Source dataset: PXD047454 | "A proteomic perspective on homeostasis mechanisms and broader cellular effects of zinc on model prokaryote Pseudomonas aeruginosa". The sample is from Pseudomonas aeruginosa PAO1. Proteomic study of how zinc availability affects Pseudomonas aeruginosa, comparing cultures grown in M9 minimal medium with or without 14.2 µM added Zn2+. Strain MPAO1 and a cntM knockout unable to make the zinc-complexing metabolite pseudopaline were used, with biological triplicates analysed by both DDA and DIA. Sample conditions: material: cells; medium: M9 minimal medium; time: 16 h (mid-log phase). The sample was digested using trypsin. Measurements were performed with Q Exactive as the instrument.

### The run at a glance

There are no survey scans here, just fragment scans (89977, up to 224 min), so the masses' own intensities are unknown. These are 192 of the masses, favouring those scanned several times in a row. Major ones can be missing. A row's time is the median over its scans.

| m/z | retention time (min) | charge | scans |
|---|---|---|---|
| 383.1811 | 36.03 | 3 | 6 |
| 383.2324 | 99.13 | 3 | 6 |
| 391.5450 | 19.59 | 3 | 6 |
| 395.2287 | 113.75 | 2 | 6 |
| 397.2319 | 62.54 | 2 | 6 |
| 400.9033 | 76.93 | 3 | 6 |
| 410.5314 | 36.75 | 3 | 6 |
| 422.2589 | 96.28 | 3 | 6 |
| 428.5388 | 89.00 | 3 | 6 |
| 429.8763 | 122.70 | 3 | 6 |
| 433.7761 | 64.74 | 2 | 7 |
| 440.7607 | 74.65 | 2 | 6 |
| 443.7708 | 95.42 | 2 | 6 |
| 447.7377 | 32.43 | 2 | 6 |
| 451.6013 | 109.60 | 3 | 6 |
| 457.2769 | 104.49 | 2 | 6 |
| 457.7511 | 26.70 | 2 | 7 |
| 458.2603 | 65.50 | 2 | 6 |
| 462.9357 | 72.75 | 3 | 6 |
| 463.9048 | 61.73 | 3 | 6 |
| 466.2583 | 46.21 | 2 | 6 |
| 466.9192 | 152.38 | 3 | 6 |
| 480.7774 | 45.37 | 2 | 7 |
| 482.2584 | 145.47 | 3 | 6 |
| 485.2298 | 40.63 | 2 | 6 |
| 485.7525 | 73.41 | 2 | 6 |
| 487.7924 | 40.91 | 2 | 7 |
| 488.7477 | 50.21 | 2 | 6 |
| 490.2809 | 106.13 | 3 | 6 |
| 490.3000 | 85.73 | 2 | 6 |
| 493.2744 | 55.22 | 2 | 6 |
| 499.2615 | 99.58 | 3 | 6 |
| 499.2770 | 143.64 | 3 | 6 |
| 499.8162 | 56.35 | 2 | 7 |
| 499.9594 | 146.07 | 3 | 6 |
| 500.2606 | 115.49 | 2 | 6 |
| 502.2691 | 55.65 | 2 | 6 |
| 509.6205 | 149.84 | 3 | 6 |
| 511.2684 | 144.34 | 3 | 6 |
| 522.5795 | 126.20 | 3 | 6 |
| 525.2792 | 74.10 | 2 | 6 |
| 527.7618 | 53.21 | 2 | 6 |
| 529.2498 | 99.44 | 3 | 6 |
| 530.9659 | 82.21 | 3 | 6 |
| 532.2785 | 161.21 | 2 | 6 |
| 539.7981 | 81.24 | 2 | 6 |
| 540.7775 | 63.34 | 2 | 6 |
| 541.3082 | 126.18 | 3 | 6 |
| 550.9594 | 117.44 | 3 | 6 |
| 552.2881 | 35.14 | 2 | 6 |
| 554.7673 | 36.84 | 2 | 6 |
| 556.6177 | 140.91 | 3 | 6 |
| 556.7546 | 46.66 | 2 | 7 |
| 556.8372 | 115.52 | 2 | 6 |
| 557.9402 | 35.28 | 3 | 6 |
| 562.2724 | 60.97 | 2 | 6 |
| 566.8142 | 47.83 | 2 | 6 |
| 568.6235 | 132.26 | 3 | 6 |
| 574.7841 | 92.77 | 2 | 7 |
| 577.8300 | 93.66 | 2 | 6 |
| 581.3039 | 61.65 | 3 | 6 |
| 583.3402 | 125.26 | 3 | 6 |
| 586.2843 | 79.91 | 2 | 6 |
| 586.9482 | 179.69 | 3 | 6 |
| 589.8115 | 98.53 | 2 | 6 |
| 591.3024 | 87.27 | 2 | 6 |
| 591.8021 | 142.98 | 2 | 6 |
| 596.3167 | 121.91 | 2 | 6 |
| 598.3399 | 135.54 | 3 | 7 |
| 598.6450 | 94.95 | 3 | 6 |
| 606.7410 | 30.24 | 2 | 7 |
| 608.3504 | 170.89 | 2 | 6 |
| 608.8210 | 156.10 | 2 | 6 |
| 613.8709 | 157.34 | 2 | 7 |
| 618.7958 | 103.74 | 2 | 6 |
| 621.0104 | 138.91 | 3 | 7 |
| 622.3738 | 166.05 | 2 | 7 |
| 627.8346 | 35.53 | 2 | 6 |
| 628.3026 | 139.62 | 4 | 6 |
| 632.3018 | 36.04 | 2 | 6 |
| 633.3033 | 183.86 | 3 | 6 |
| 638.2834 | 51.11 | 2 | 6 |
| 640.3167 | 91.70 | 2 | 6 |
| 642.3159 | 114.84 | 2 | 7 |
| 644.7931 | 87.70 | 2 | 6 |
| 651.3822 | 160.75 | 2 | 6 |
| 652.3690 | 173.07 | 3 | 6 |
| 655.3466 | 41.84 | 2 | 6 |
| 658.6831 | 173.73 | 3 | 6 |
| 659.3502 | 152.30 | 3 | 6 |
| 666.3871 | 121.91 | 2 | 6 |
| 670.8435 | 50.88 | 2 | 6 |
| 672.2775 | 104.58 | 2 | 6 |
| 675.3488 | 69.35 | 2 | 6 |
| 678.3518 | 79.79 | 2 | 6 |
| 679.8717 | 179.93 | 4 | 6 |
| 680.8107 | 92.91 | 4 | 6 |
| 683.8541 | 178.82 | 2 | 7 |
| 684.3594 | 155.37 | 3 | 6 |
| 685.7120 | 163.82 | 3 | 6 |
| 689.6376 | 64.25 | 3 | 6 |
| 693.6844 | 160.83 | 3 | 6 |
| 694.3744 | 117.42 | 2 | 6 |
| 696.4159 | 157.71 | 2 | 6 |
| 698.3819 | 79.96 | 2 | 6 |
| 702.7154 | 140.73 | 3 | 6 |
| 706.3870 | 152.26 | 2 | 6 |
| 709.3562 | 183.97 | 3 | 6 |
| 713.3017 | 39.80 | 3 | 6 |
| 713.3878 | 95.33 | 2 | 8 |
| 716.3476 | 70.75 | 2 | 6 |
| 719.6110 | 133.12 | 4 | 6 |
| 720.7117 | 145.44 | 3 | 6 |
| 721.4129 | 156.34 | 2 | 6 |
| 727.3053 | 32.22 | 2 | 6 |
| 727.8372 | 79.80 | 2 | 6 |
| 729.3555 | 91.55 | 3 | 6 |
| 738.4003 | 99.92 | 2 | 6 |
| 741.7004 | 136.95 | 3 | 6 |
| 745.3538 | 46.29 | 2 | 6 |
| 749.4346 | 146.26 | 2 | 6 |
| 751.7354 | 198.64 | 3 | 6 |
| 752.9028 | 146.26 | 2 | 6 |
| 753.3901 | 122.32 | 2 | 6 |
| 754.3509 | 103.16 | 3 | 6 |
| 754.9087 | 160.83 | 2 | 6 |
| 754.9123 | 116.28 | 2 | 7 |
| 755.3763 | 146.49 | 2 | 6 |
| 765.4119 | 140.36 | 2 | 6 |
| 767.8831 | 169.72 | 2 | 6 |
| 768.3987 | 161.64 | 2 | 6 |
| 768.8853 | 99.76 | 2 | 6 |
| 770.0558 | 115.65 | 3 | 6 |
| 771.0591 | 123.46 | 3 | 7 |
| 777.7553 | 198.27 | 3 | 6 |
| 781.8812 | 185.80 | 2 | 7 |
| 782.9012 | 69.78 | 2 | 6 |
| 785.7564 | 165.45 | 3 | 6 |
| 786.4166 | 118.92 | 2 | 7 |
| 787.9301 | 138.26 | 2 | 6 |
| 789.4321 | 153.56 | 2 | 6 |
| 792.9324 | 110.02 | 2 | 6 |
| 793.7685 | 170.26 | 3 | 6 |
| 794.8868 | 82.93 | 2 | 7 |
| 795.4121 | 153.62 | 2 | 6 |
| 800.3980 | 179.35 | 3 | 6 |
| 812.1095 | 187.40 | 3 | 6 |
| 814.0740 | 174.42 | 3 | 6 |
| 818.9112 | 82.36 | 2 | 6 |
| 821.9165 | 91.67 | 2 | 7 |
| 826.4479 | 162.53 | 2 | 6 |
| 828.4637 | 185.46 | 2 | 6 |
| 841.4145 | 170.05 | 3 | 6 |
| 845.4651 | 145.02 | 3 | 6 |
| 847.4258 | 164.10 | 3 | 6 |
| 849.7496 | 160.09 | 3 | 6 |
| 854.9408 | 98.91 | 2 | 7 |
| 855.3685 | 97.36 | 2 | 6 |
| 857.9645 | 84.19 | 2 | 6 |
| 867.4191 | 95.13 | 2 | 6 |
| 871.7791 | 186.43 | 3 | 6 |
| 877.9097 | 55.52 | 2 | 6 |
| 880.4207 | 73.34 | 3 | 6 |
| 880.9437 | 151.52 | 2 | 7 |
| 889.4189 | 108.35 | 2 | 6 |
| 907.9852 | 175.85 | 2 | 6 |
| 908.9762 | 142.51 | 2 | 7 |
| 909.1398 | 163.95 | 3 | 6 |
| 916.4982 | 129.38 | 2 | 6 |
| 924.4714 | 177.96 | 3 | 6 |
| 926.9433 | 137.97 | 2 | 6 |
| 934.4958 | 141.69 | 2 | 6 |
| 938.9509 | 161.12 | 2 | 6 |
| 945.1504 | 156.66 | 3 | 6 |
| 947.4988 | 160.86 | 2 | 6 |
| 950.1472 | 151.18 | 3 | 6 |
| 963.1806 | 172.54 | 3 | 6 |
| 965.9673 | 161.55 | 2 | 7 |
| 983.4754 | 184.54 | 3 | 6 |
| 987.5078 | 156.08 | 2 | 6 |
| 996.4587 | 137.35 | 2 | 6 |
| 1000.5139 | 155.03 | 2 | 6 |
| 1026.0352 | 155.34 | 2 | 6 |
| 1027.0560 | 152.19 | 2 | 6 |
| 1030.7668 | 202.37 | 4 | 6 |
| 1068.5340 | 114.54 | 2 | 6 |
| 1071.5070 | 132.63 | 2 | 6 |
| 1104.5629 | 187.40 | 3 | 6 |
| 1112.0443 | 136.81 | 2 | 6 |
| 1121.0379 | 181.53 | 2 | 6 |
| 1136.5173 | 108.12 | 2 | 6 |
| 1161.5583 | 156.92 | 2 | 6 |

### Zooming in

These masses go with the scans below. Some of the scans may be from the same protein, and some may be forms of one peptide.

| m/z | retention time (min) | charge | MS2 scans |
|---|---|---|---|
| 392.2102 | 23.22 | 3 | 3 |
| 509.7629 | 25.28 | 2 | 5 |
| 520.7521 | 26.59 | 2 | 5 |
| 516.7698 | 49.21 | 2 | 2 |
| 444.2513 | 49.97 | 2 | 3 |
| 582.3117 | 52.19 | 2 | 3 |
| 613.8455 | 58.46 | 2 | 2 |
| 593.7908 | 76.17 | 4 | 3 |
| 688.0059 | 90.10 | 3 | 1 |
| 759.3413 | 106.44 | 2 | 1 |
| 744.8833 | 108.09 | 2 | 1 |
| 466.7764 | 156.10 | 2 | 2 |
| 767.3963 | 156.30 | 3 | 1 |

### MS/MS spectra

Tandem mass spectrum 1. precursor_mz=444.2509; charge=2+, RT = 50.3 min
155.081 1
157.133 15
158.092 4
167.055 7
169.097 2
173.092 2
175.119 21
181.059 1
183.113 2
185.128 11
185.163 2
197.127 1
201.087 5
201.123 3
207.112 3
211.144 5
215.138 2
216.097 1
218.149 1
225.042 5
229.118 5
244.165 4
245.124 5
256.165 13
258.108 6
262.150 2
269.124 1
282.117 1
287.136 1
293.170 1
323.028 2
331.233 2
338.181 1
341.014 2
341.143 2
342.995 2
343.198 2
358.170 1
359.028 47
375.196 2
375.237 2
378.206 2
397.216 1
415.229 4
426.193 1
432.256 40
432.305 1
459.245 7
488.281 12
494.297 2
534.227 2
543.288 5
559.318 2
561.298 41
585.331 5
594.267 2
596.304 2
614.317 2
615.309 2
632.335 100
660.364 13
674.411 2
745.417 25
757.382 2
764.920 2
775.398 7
Peptide matches:
#1 AAIAEGLSR | 98%
Source protein: Probable dna-binding stress protein (PA0962, Q9I4Z7)
Peak assignments:
157.133 → int AI-CO
158.092 → y1-NH3
173.092 → int AE-CO
175.119 → y1
183.113 → int LS-H2O
185.128 → int AI
201.087 → int AE
201.123 → int LS
245.124 → y2-NH3
256.165 → b3
258.108 → int AEG
262.150 → y2
375.237 → y3
415.229 → y4-NH3
432.256 → y4
543.288 → y5-H2O
561.298 → y5
615.309 → y6-NH3
632.335 → y6
745.417 → y7

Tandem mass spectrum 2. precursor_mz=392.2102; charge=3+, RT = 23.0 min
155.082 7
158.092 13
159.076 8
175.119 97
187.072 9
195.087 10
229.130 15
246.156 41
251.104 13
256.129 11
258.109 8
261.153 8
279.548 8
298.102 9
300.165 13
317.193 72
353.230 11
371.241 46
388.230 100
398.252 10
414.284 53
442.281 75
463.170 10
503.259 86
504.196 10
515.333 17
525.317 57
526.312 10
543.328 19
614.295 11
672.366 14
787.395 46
Peptide matches:
#1 RLTATEDAAAR | 99%
Source protein: Major outer membrane lipoprotein (oprI, P11221)
Peak assignments:
158.092 → y1-NH3
159.076 → int DA-CO
175.119 → y1
187.072 → int DA
229.130 → y2-NH3
246.156 → y2
258.109 → int DAA
300.165 → y3-NH3
317.193 → y3
353.230 → b3-H2O
371.241 → b3
388.230 → y4
414.284 → a4
442.281 → b4
503.259 → y5
515.333 → a5
525.317 → b5-H2O
543.328 → b5
614.295 → y6-H2O
672.366 → b6
787.395 → b7

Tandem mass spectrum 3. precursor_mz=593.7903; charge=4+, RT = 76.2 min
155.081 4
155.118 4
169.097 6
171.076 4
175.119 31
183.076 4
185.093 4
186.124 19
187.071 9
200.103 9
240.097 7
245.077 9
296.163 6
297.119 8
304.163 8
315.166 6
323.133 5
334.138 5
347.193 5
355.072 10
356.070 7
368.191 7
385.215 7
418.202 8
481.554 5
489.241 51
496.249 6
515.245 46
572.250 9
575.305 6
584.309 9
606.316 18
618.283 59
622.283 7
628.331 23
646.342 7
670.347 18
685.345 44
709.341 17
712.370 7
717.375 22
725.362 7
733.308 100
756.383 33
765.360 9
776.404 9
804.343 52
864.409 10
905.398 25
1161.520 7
Peptide matches:
#1 KADEALGAAQK(cam)AQQTADEANER | 70%
Source protein: Major outer membrane lipoprotein (oprI, P11221), if the peptide is right
Peak assignments:
175.119 → y1
187.071 → int AD
200.103 → int AQ
245.077 → int DE
304.163 → y2
315.166 → b3
418.202 → y3
489.241 → y4
515.245 → b5
572.250 → y10-H2O²⁺
606.316 → b12²⁺
618.283 → y5
628.331 → b6
670.347 → b13²⁺
685.345 → b7
709.341 → y12²⁺
725.362 → b14-H2O²⁺
733.308 → y6
756.383 → b8
776.404 → b15-NH3²⁺
804.343 → y7
864.409 → y16-NH3²⁺
905.398 → y8
1161.520 → y10

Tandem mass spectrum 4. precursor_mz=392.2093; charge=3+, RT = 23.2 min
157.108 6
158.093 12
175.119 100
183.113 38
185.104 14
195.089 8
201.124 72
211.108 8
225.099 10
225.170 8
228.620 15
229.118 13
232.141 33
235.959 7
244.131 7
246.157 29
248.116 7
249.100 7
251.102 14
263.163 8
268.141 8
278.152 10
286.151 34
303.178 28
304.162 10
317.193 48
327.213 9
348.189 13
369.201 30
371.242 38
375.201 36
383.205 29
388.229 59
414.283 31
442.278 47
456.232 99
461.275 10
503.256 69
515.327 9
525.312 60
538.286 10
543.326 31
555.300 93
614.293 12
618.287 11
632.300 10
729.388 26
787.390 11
The same precursor as scan 2 and at about the same time. The peaks in common include that scan's b4, b5, b7, y1, y2, y3, y4 and y5.
Peptide matches:
#1 RLTATEDAAAR | 99%
Source protein: Major outer membrane lipoprotein (oprI, P11221)
Peak assignments:
157.108 → y1-H2O
158.093 → y1-NH3
175.119 → y1
246.157 → y2
263.163 → b5-H2O²⁺
317.193 → y3
371.242 → b3
388.229 → y4
414.283 → a4
442.278 → b4
456.232 → b9-H2O²⁺
503.256 → y5
515.327 → a5
525.312 → b5-H2O
543.326 → b5
614.293 → y6-H2O
632.300 → y6
787.390 → b7

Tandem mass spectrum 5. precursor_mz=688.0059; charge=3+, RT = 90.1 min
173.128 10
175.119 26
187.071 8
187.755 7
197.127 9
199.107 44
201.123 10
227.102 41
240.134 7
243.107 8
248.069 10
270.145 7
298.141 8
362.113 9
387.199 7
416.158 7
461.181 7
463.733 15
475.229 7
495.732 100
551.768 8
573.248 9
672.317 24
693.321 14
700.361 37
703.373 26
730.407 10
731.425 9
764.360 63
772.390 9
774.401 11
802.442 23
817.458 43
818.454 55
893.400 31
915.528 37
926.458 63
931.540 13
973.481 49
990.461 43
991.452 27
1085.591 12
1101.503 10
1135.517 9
Peptide matches:
#1 LSSIKEEEGVPEAEEM(ox)IR | 90%
Source protein: Probable dna-binding stress protein (PA0962, Q9I4Z7)
Peak assignments:
173.128 → a2
175.119 → y1
201.123 → b2
270.145 → b3-H2O
298.141 → int PEA
463.733 → y8-CH4SO²⁺
495.732 → y8²⁺
693.321 → y5
700.361 → y6-CH4SO
764.360 → y6
893.400 → y7
926.458 → y8-CH4SO
973.481 → b9
990.461 → y8

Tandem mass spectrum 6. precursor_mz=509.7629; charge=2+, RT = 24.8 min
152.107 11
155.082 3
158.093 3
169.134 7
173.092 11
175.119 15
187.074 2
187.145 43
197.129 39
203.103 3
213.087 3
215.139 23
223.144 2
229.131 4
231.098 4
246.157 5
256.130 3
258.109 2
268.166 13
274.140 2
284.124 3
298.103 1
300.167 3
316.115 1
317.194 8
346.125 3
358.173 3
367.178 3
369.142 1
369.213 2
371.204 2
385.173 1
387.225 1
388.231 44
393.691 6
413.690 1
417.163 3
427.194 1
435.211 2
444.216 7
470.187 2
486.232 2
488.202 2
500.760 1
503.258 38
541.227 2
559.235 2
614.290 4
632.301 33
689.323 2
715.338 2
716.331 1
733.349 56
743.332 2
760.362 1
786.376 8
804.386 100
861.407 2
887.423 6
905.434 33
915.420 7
Against scan 4, the neutral mass is about 156.09 Da lighter. Shared peaks include scan 4's y1, y2, y3, y4, y5 and y6. Moved by the same mass: scan 4's b5 to 387.225 (b4 here).
Peptide matches:
#1 LTATEDAAAR | 99%
Source protein: Major outer membrane lipoprotein (oprI, P11221)
Peak assignments:
155.082 → int TA-H2O
158.093 → y1-NH3
173.092 → int TA
175.119 → y1
187.074 → int DA
187.145 → a2
197.129 → b2-H2O
203.103 → int TE-CO
213.087 → int TE-H2O
215.139 → b2
229.131 → y2-NH3
231.098 → int TE
246.157 → y2
256.130 → int TAT-H2O
258.109 → int DAA
268.166 → b3-H2O
274.140 → int TAT
298.103 → int EDA-H2O
300.167 → y3-NH3
316.115 → int EDA
317.194 → y3
346.125 → int TED
358.173 → y7-H2O²⁺
367.178 → y7²⁺
369.213 → b4-H2O
371.204 → y4-NH3
387.225 → b4
388.231 → y4
393.691 → y8-H2O²⁺
417.163 → int ATED
444.216 → y9-H2O²⁺
486.232 → y5-NH3
500.760 → precursor-H2O²⁺
503.258 → y5
614.290 → y6-H2O
632.301 → y6
715.338 → y7-H2O
733.349 → y7
786.376 → y8-H2O
804.386 → y8
887.423 → y9-H2O
905.434 → y9

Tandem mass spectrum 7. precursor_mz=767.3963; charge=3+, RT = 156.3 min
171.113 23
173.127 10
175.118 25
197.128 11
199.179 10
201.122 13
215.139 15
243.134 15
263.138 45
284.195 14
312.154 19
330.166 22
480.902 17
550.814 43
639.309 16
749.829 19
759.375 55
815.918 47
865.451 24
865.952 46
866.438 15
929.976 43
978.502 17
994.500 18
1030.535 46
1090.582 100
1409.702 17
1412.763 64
Peptide matches: none found

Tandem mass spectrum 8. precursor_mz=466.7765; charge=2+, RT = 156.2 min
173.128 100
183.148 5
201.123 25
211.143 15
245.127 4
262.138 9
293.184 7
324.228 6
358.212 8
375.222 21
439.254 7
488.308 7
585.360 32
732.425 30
Peptide matches:
#1 SIFPLLDK | 99%
Source protein: Probable dna-binding stress protein (PA0962, Q9I4Z7)
Peak assignments:
173.128 → a2
183.148 → int PL-CO
201.123 → b2
211.143 → int PL
245.127 → int FP
262.138 → y2
293.184 → y5²⁺
324.228 → int PLL
358.212 → int IFP
375.222 → y3
439.254 → int PLLD
488.308 → y4
585.360 → y5
732.425 → y6

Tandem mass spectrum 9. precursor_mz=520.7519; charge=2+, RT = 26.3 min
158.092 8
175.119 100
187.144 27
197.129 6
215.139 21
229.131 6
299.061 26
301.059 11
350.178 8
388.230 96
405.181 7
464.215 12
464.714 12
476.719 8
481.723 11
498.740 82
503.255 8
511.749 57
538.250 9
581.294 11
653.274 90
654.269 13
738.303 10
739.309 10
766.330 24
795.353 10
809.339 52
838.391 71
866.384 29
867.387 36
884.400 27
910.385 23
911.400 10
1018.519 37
Compared with scan 6, the neutral mass is about 21.98 Da heavier. Recurring here: scan 6's b2, y1, y4 and y5. Shifted by that mass: scan 6's y6 to 654.269.
Peptide matches:
#1 LTATEDAAAR plus a sodium ion in place of a proton (+21.982 Da), site not determined | 90%
Source protein: Major outer membrane lipoprotein (oprI, P11221)
Peak assignments:
158.092 → y1-NH3
175.119 → y1
187.144 → a2
197.129 → b2-H2O
215.139 → b2
229.131 → y2-NH3
388.230 → y4
405.181 → y8-NH3²⁺
464.215 → y9²⁺
464.714 → y9²⁺ M+1
503.255 → y5
511.749 → precursor-H2O²⁺
538.250 → b5
653.274 → b6
654.269 → y6
738.303 → y7-NH3
795.353 → b8
809.339 → y8-NH3
838.391 → a9
866.384 → b9
910.385 → y9-NH3

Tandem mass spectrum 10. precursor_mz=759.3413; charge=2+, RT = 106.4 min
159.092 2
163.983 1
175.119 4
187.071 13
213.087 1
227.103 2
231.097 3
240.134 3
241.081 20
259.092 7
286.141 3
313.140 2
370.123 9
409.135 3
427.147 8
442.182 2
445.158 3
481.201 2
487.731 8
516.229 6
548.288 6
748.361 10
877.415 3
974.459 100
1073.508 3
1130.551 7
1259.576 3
Peptide matches:
#1 EEEGVPEAEEMIR | 99%
Source protein: Probable dna-binding stress protein (PA0962, Q9I4Z7)
Peak assignments:
175.119 → y1
187.071 → int EG
227.103 → int PE
231.097 → a2
241.081 → b2-H2O
259.092 → b2
286.141 → int EGV
370.123 → b3-H2O
427.147 → b4-H2O
445.158 → b4
487.731 → y8²⁺
548.288 → y4
748.361 → y6
877.415 → y7
974.459 → y8
1073.508 → y9
1130.551 → y10
1259.576 → y11

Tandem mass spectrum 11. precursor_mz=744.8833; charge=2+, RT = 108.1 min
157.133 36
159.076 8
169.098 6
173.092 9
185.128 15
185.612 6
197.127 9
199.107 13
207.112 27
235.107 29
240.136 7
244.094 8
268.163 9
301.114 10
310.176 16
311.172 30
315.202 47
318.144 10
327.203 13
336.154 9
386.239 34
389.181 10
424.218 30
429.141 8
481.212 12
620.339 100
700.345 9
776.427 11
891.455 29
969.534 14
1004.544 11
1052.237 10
Peptide matches:
#1 ALGDQIDGVPVNYK | 90%
Source protein: Peptidase M48 domain-containing protein (PA0277, Q9I6L3)
Peak assignments:
157.133 → a2
185.128 → b2
197.127 → int VP
244.094 → int DQ
301.114 → int GDQ
310.176 → y2
311.172 → int PVN
424.218 → y3
620.339 → y5
776.427 → y7
891.455 → y8
1004.544 → y9
Likely co-fragmented peptide: YATALDAGQVLAPAK (2+), giving b2 235.107, y3 315.202, b3 336.154, y4 386.239, y10 969.534

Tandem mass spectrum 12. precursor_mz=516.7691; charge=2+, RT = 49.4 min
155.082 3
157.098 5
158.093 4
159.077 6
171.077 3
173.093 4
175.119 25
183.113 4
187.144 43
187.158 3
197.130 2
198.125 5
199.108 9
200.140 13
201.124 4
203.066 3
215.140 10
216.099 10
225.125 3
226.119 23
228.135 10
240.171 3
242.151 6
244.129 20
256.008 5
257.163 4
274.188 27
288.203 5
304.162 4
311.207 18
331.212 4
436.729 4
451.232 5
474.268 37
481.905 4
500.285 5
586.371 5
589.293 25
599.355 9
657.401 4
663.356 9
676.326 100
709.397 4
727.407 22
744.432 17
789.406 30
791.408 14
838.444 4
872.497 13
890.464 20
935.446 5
Peptide matches:
#1 AATLSDAEVR | 99%
Source protein: Peptidase M48 domain-containing protein (PA0277, Q9I6L3)
Peak assignments:
155.082 → int AT-H2O
158.093 → y1-NH3
173.093 → int AT
175.119 → y1
183.113 → int LS-H2O
187.144 → int TL-CO
197.130 → int TL-H2O
201.124 → int LS
203.066 → int SD
215.140 → int TL
226.119 → b3-H2O
244.129 → b3
257.163 → y2-NH3
274.188 → y2
436.729 → y8-H2O²⁺
474.268 → y4
589.293 → y5
676.326 → y6
789.406 → y7
890.464 → y8

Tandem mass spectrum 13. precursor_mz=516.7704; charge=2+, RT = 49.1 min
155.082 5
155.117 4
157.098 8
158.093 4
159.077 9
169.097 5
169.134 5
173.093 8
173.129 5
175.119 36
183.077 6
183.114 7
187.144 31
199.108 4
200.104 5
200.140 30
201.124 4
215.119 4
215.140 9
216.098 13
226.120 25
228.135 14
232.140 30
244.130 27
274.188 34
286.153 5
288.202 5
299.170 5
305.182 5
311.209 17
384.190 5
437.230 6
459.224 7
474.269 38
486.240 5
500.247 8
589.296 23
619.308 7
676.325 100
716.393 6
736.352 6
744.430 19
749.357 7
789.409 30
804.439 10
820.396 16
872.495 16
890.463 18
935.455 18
Same precursor as scan 12 and at about the same time. Recurring here: that scan's b3, y1, y2, y4, y5, y6, y7 and y8.
Peptide matches:
#1 AATLSDAEVR | 99%
Source protein: Peptidase M48 domain-containing protein (PA0277, Q9I6L3)
Peak assignments:
155.082 → int AT-H2O
158.093 → y1-NH3
173.093 → int AT
173.129 → int LS-CO
175.119 → y1
183.114 → int LS-H2O
187.144 → int TL-CO
201.124 → int LS
215.140 → int TL
226.120 → b3-H2O
244.130 → b3
274.188 → y2
474.269 → y4
589.296 → y5
676.325 → y6
789.409 → y7
890.463 → y8

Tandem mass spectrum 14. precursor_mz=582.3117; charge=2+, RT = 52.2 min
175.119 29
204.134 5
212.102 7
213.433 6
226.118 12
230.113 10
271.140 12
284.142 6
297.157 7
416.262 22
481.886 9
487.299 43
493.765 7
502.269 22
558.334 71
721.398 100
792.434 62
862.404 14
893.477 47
Peptide matches:
#1 AAQTAYAAAAVR | 99%
Source protein: Peptidase M48 domain-containing protein (PA0277, Q9I6L3)
Peak assignments:
175.119 → y1
212.102 → int QT-H2O
230.113 → int QT
271.140 → b3
416.262 → y4
487.299 → y5
502.269 → y10-H2O²⁺
558.334 → y6
721.398 → y7
792.434 → y8
893.477 → y9

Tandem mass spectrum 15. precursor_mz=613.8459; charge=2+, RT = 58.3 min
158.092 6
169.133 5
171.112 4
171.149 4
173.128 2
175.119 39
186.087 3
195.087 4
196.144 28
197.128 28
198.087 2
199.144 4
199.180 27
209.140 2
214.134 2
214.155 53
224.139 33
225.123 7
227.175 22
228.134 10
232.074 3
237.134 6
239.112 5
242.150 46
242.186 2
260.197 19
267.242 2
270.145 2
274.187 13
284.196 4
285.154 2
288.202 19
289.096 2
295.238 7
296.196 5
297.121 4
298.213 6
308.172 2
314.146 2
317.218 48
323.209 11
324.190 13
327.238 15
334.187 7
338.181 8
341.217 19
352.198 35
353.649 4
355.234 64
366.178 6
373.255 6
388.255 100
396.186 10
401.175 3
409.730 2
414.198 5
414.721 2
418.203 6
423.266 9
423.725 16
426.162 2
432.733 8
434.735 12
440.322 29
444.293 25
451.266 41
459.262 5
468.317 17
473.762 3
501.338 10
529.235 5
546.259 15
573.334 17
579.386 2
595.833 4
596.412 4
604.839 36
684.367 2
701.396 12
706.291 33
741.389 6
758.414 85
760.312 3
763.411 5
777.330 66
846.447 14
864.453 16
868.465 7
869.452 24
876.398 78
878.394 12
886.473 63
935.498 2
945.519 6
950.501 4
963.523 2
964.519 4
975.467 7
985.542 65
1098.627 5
Peptide matches:
#1 QLVQGQEAVVR | 99%
Source protein: Probable dna-binding stress protein (PA0962, Q9I4Z7)
Peak assignments:
158.092 → y1-NH3
171.112 → int AV
171.149 → int VV-CO
175.119 → y1
186.087 → int QG
199.144 → int VV
214.155 → a2
224.139 → b2-H2O
225.123 → b2-NH3
228.134 → int VQ
242.150 → b2
274.187 → y2
285.154 → int VQG
314.146 → int QGQ
323.209 → b3-H2O
324.190 → b3-NH3
341.217 → b3
373.255 → y3
434.735 → y8-H2O²⁺
444.293 → y4
451.266 → b4-H2O
573.334 → y5
604.839 → precursor-H2O²⁺
684.367 → y6-NH3
701.396 → y6
741.389 → y7-NH3
758.414 → y7
868.465 → y8-H2O
869.452 → y8-NH3
886.473 → y8
935.498 → b9-H2O
985.542 → y9
1098.627 → y10
Likely co-fragmented peptide: ITHVPTNTVVAC(cam)QNER (3+), giving b3 352.198, y3 418.203, y4 546.259, y5 706.291, b7 763.411, y6 777.330, b8 864.453, y7 876.398, b9 963.523, y8 975.467

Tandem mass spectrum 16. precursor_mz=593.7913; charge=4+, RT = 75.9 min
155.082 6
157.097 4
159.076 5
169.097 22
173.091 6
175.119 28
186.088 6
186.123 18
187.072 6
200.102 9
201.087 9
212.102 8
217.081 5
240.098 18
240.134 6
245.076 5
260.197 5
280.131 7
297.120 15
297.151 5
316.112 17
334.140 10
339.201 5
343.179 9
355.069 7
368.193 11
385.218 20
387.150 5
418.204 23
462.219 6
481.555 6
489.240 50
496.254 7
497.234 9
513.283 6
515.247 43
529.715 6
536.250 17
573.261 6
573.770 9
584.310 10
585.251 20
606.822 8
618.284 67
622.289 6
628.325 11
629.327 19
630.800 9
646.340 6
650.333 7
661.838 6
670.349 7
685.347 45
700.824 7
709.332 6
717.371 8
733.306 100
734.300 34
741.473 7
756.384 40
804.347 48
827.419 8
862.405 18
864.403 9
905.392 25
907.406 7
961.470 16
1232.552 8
Peptide matches: no peptide assigned

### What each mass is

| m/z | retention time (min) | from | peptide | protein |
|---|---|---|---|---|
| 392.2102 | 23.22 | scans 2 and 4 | RLTATEDAAAR | oprI |
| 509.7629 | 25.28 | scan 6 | LTATEDAAAR | oprI |
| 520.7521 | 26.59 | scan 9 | LTATEDAAAR + a sodium ion in place of a proton (+21.982 Da) (site open) | oprI |
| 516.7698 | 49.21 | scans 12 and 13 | AATLSDAEVR | Peptidase M48 domain-containing protein (Q9I6L3) |
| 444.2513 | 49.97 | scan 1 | AAIAEGLSR | Probable dna-binding stress protein (Q9I4Z7) |
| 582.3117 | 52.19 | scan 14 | AAQTAYAAAAVR | Peptidase M48 domain-containing protein (Q9I6L3) |
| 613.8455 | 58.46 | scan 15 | QLVQGQEAVVR | Probable dna-binding stress protein (Q9I4Z7) |
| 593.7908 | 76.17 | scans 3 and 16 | KADEALGAAQK(cam)AQQTADEANER (uncertain) | oprI, if the peptide is right |
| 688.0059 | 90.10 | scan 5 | LSSIKEEEGVPEAEEM(ox)IR | Probable dna-binding stress protein (Q9I4Z7) |
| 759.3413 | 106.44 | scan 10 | EEEGVPEAEEMIR | Probable dna-binding stress protein (Q9I4Z7) |
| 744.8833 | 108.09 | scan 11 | ALGDQIDGVPVNYK | Peptidase M48 domain-containing protein (Q9I6L3) |
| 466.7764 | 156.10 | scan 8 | SIFPLLDK | Probable dna-binding stress protein (Q9I4Z7) |
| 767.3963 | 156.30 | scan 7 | unknown | - |

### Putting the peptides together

- Scans 1, 5, 8, 10 and 15: 5 peptides of Probable dna-binding stress protein (PA0962, Q9I4Z7). These scans cover residues 13-21, 87-115 and 119-126 of its 156 residues.
- Scans 2, 4, 6 and 9: 2 peptides of Major outer membrane lipoprotein (oprI, P11221). These scans cover residues 30-40 of its 83 residues. Scan 3 may belong here too.
- Scans 11, 12, 13 and 14: 3 peptides of Peptidase M48 domain-containing protein (PA0277, Q9I6L3). These scans cover residues 38-47, 80-93 and 144-155 of its 252 residues.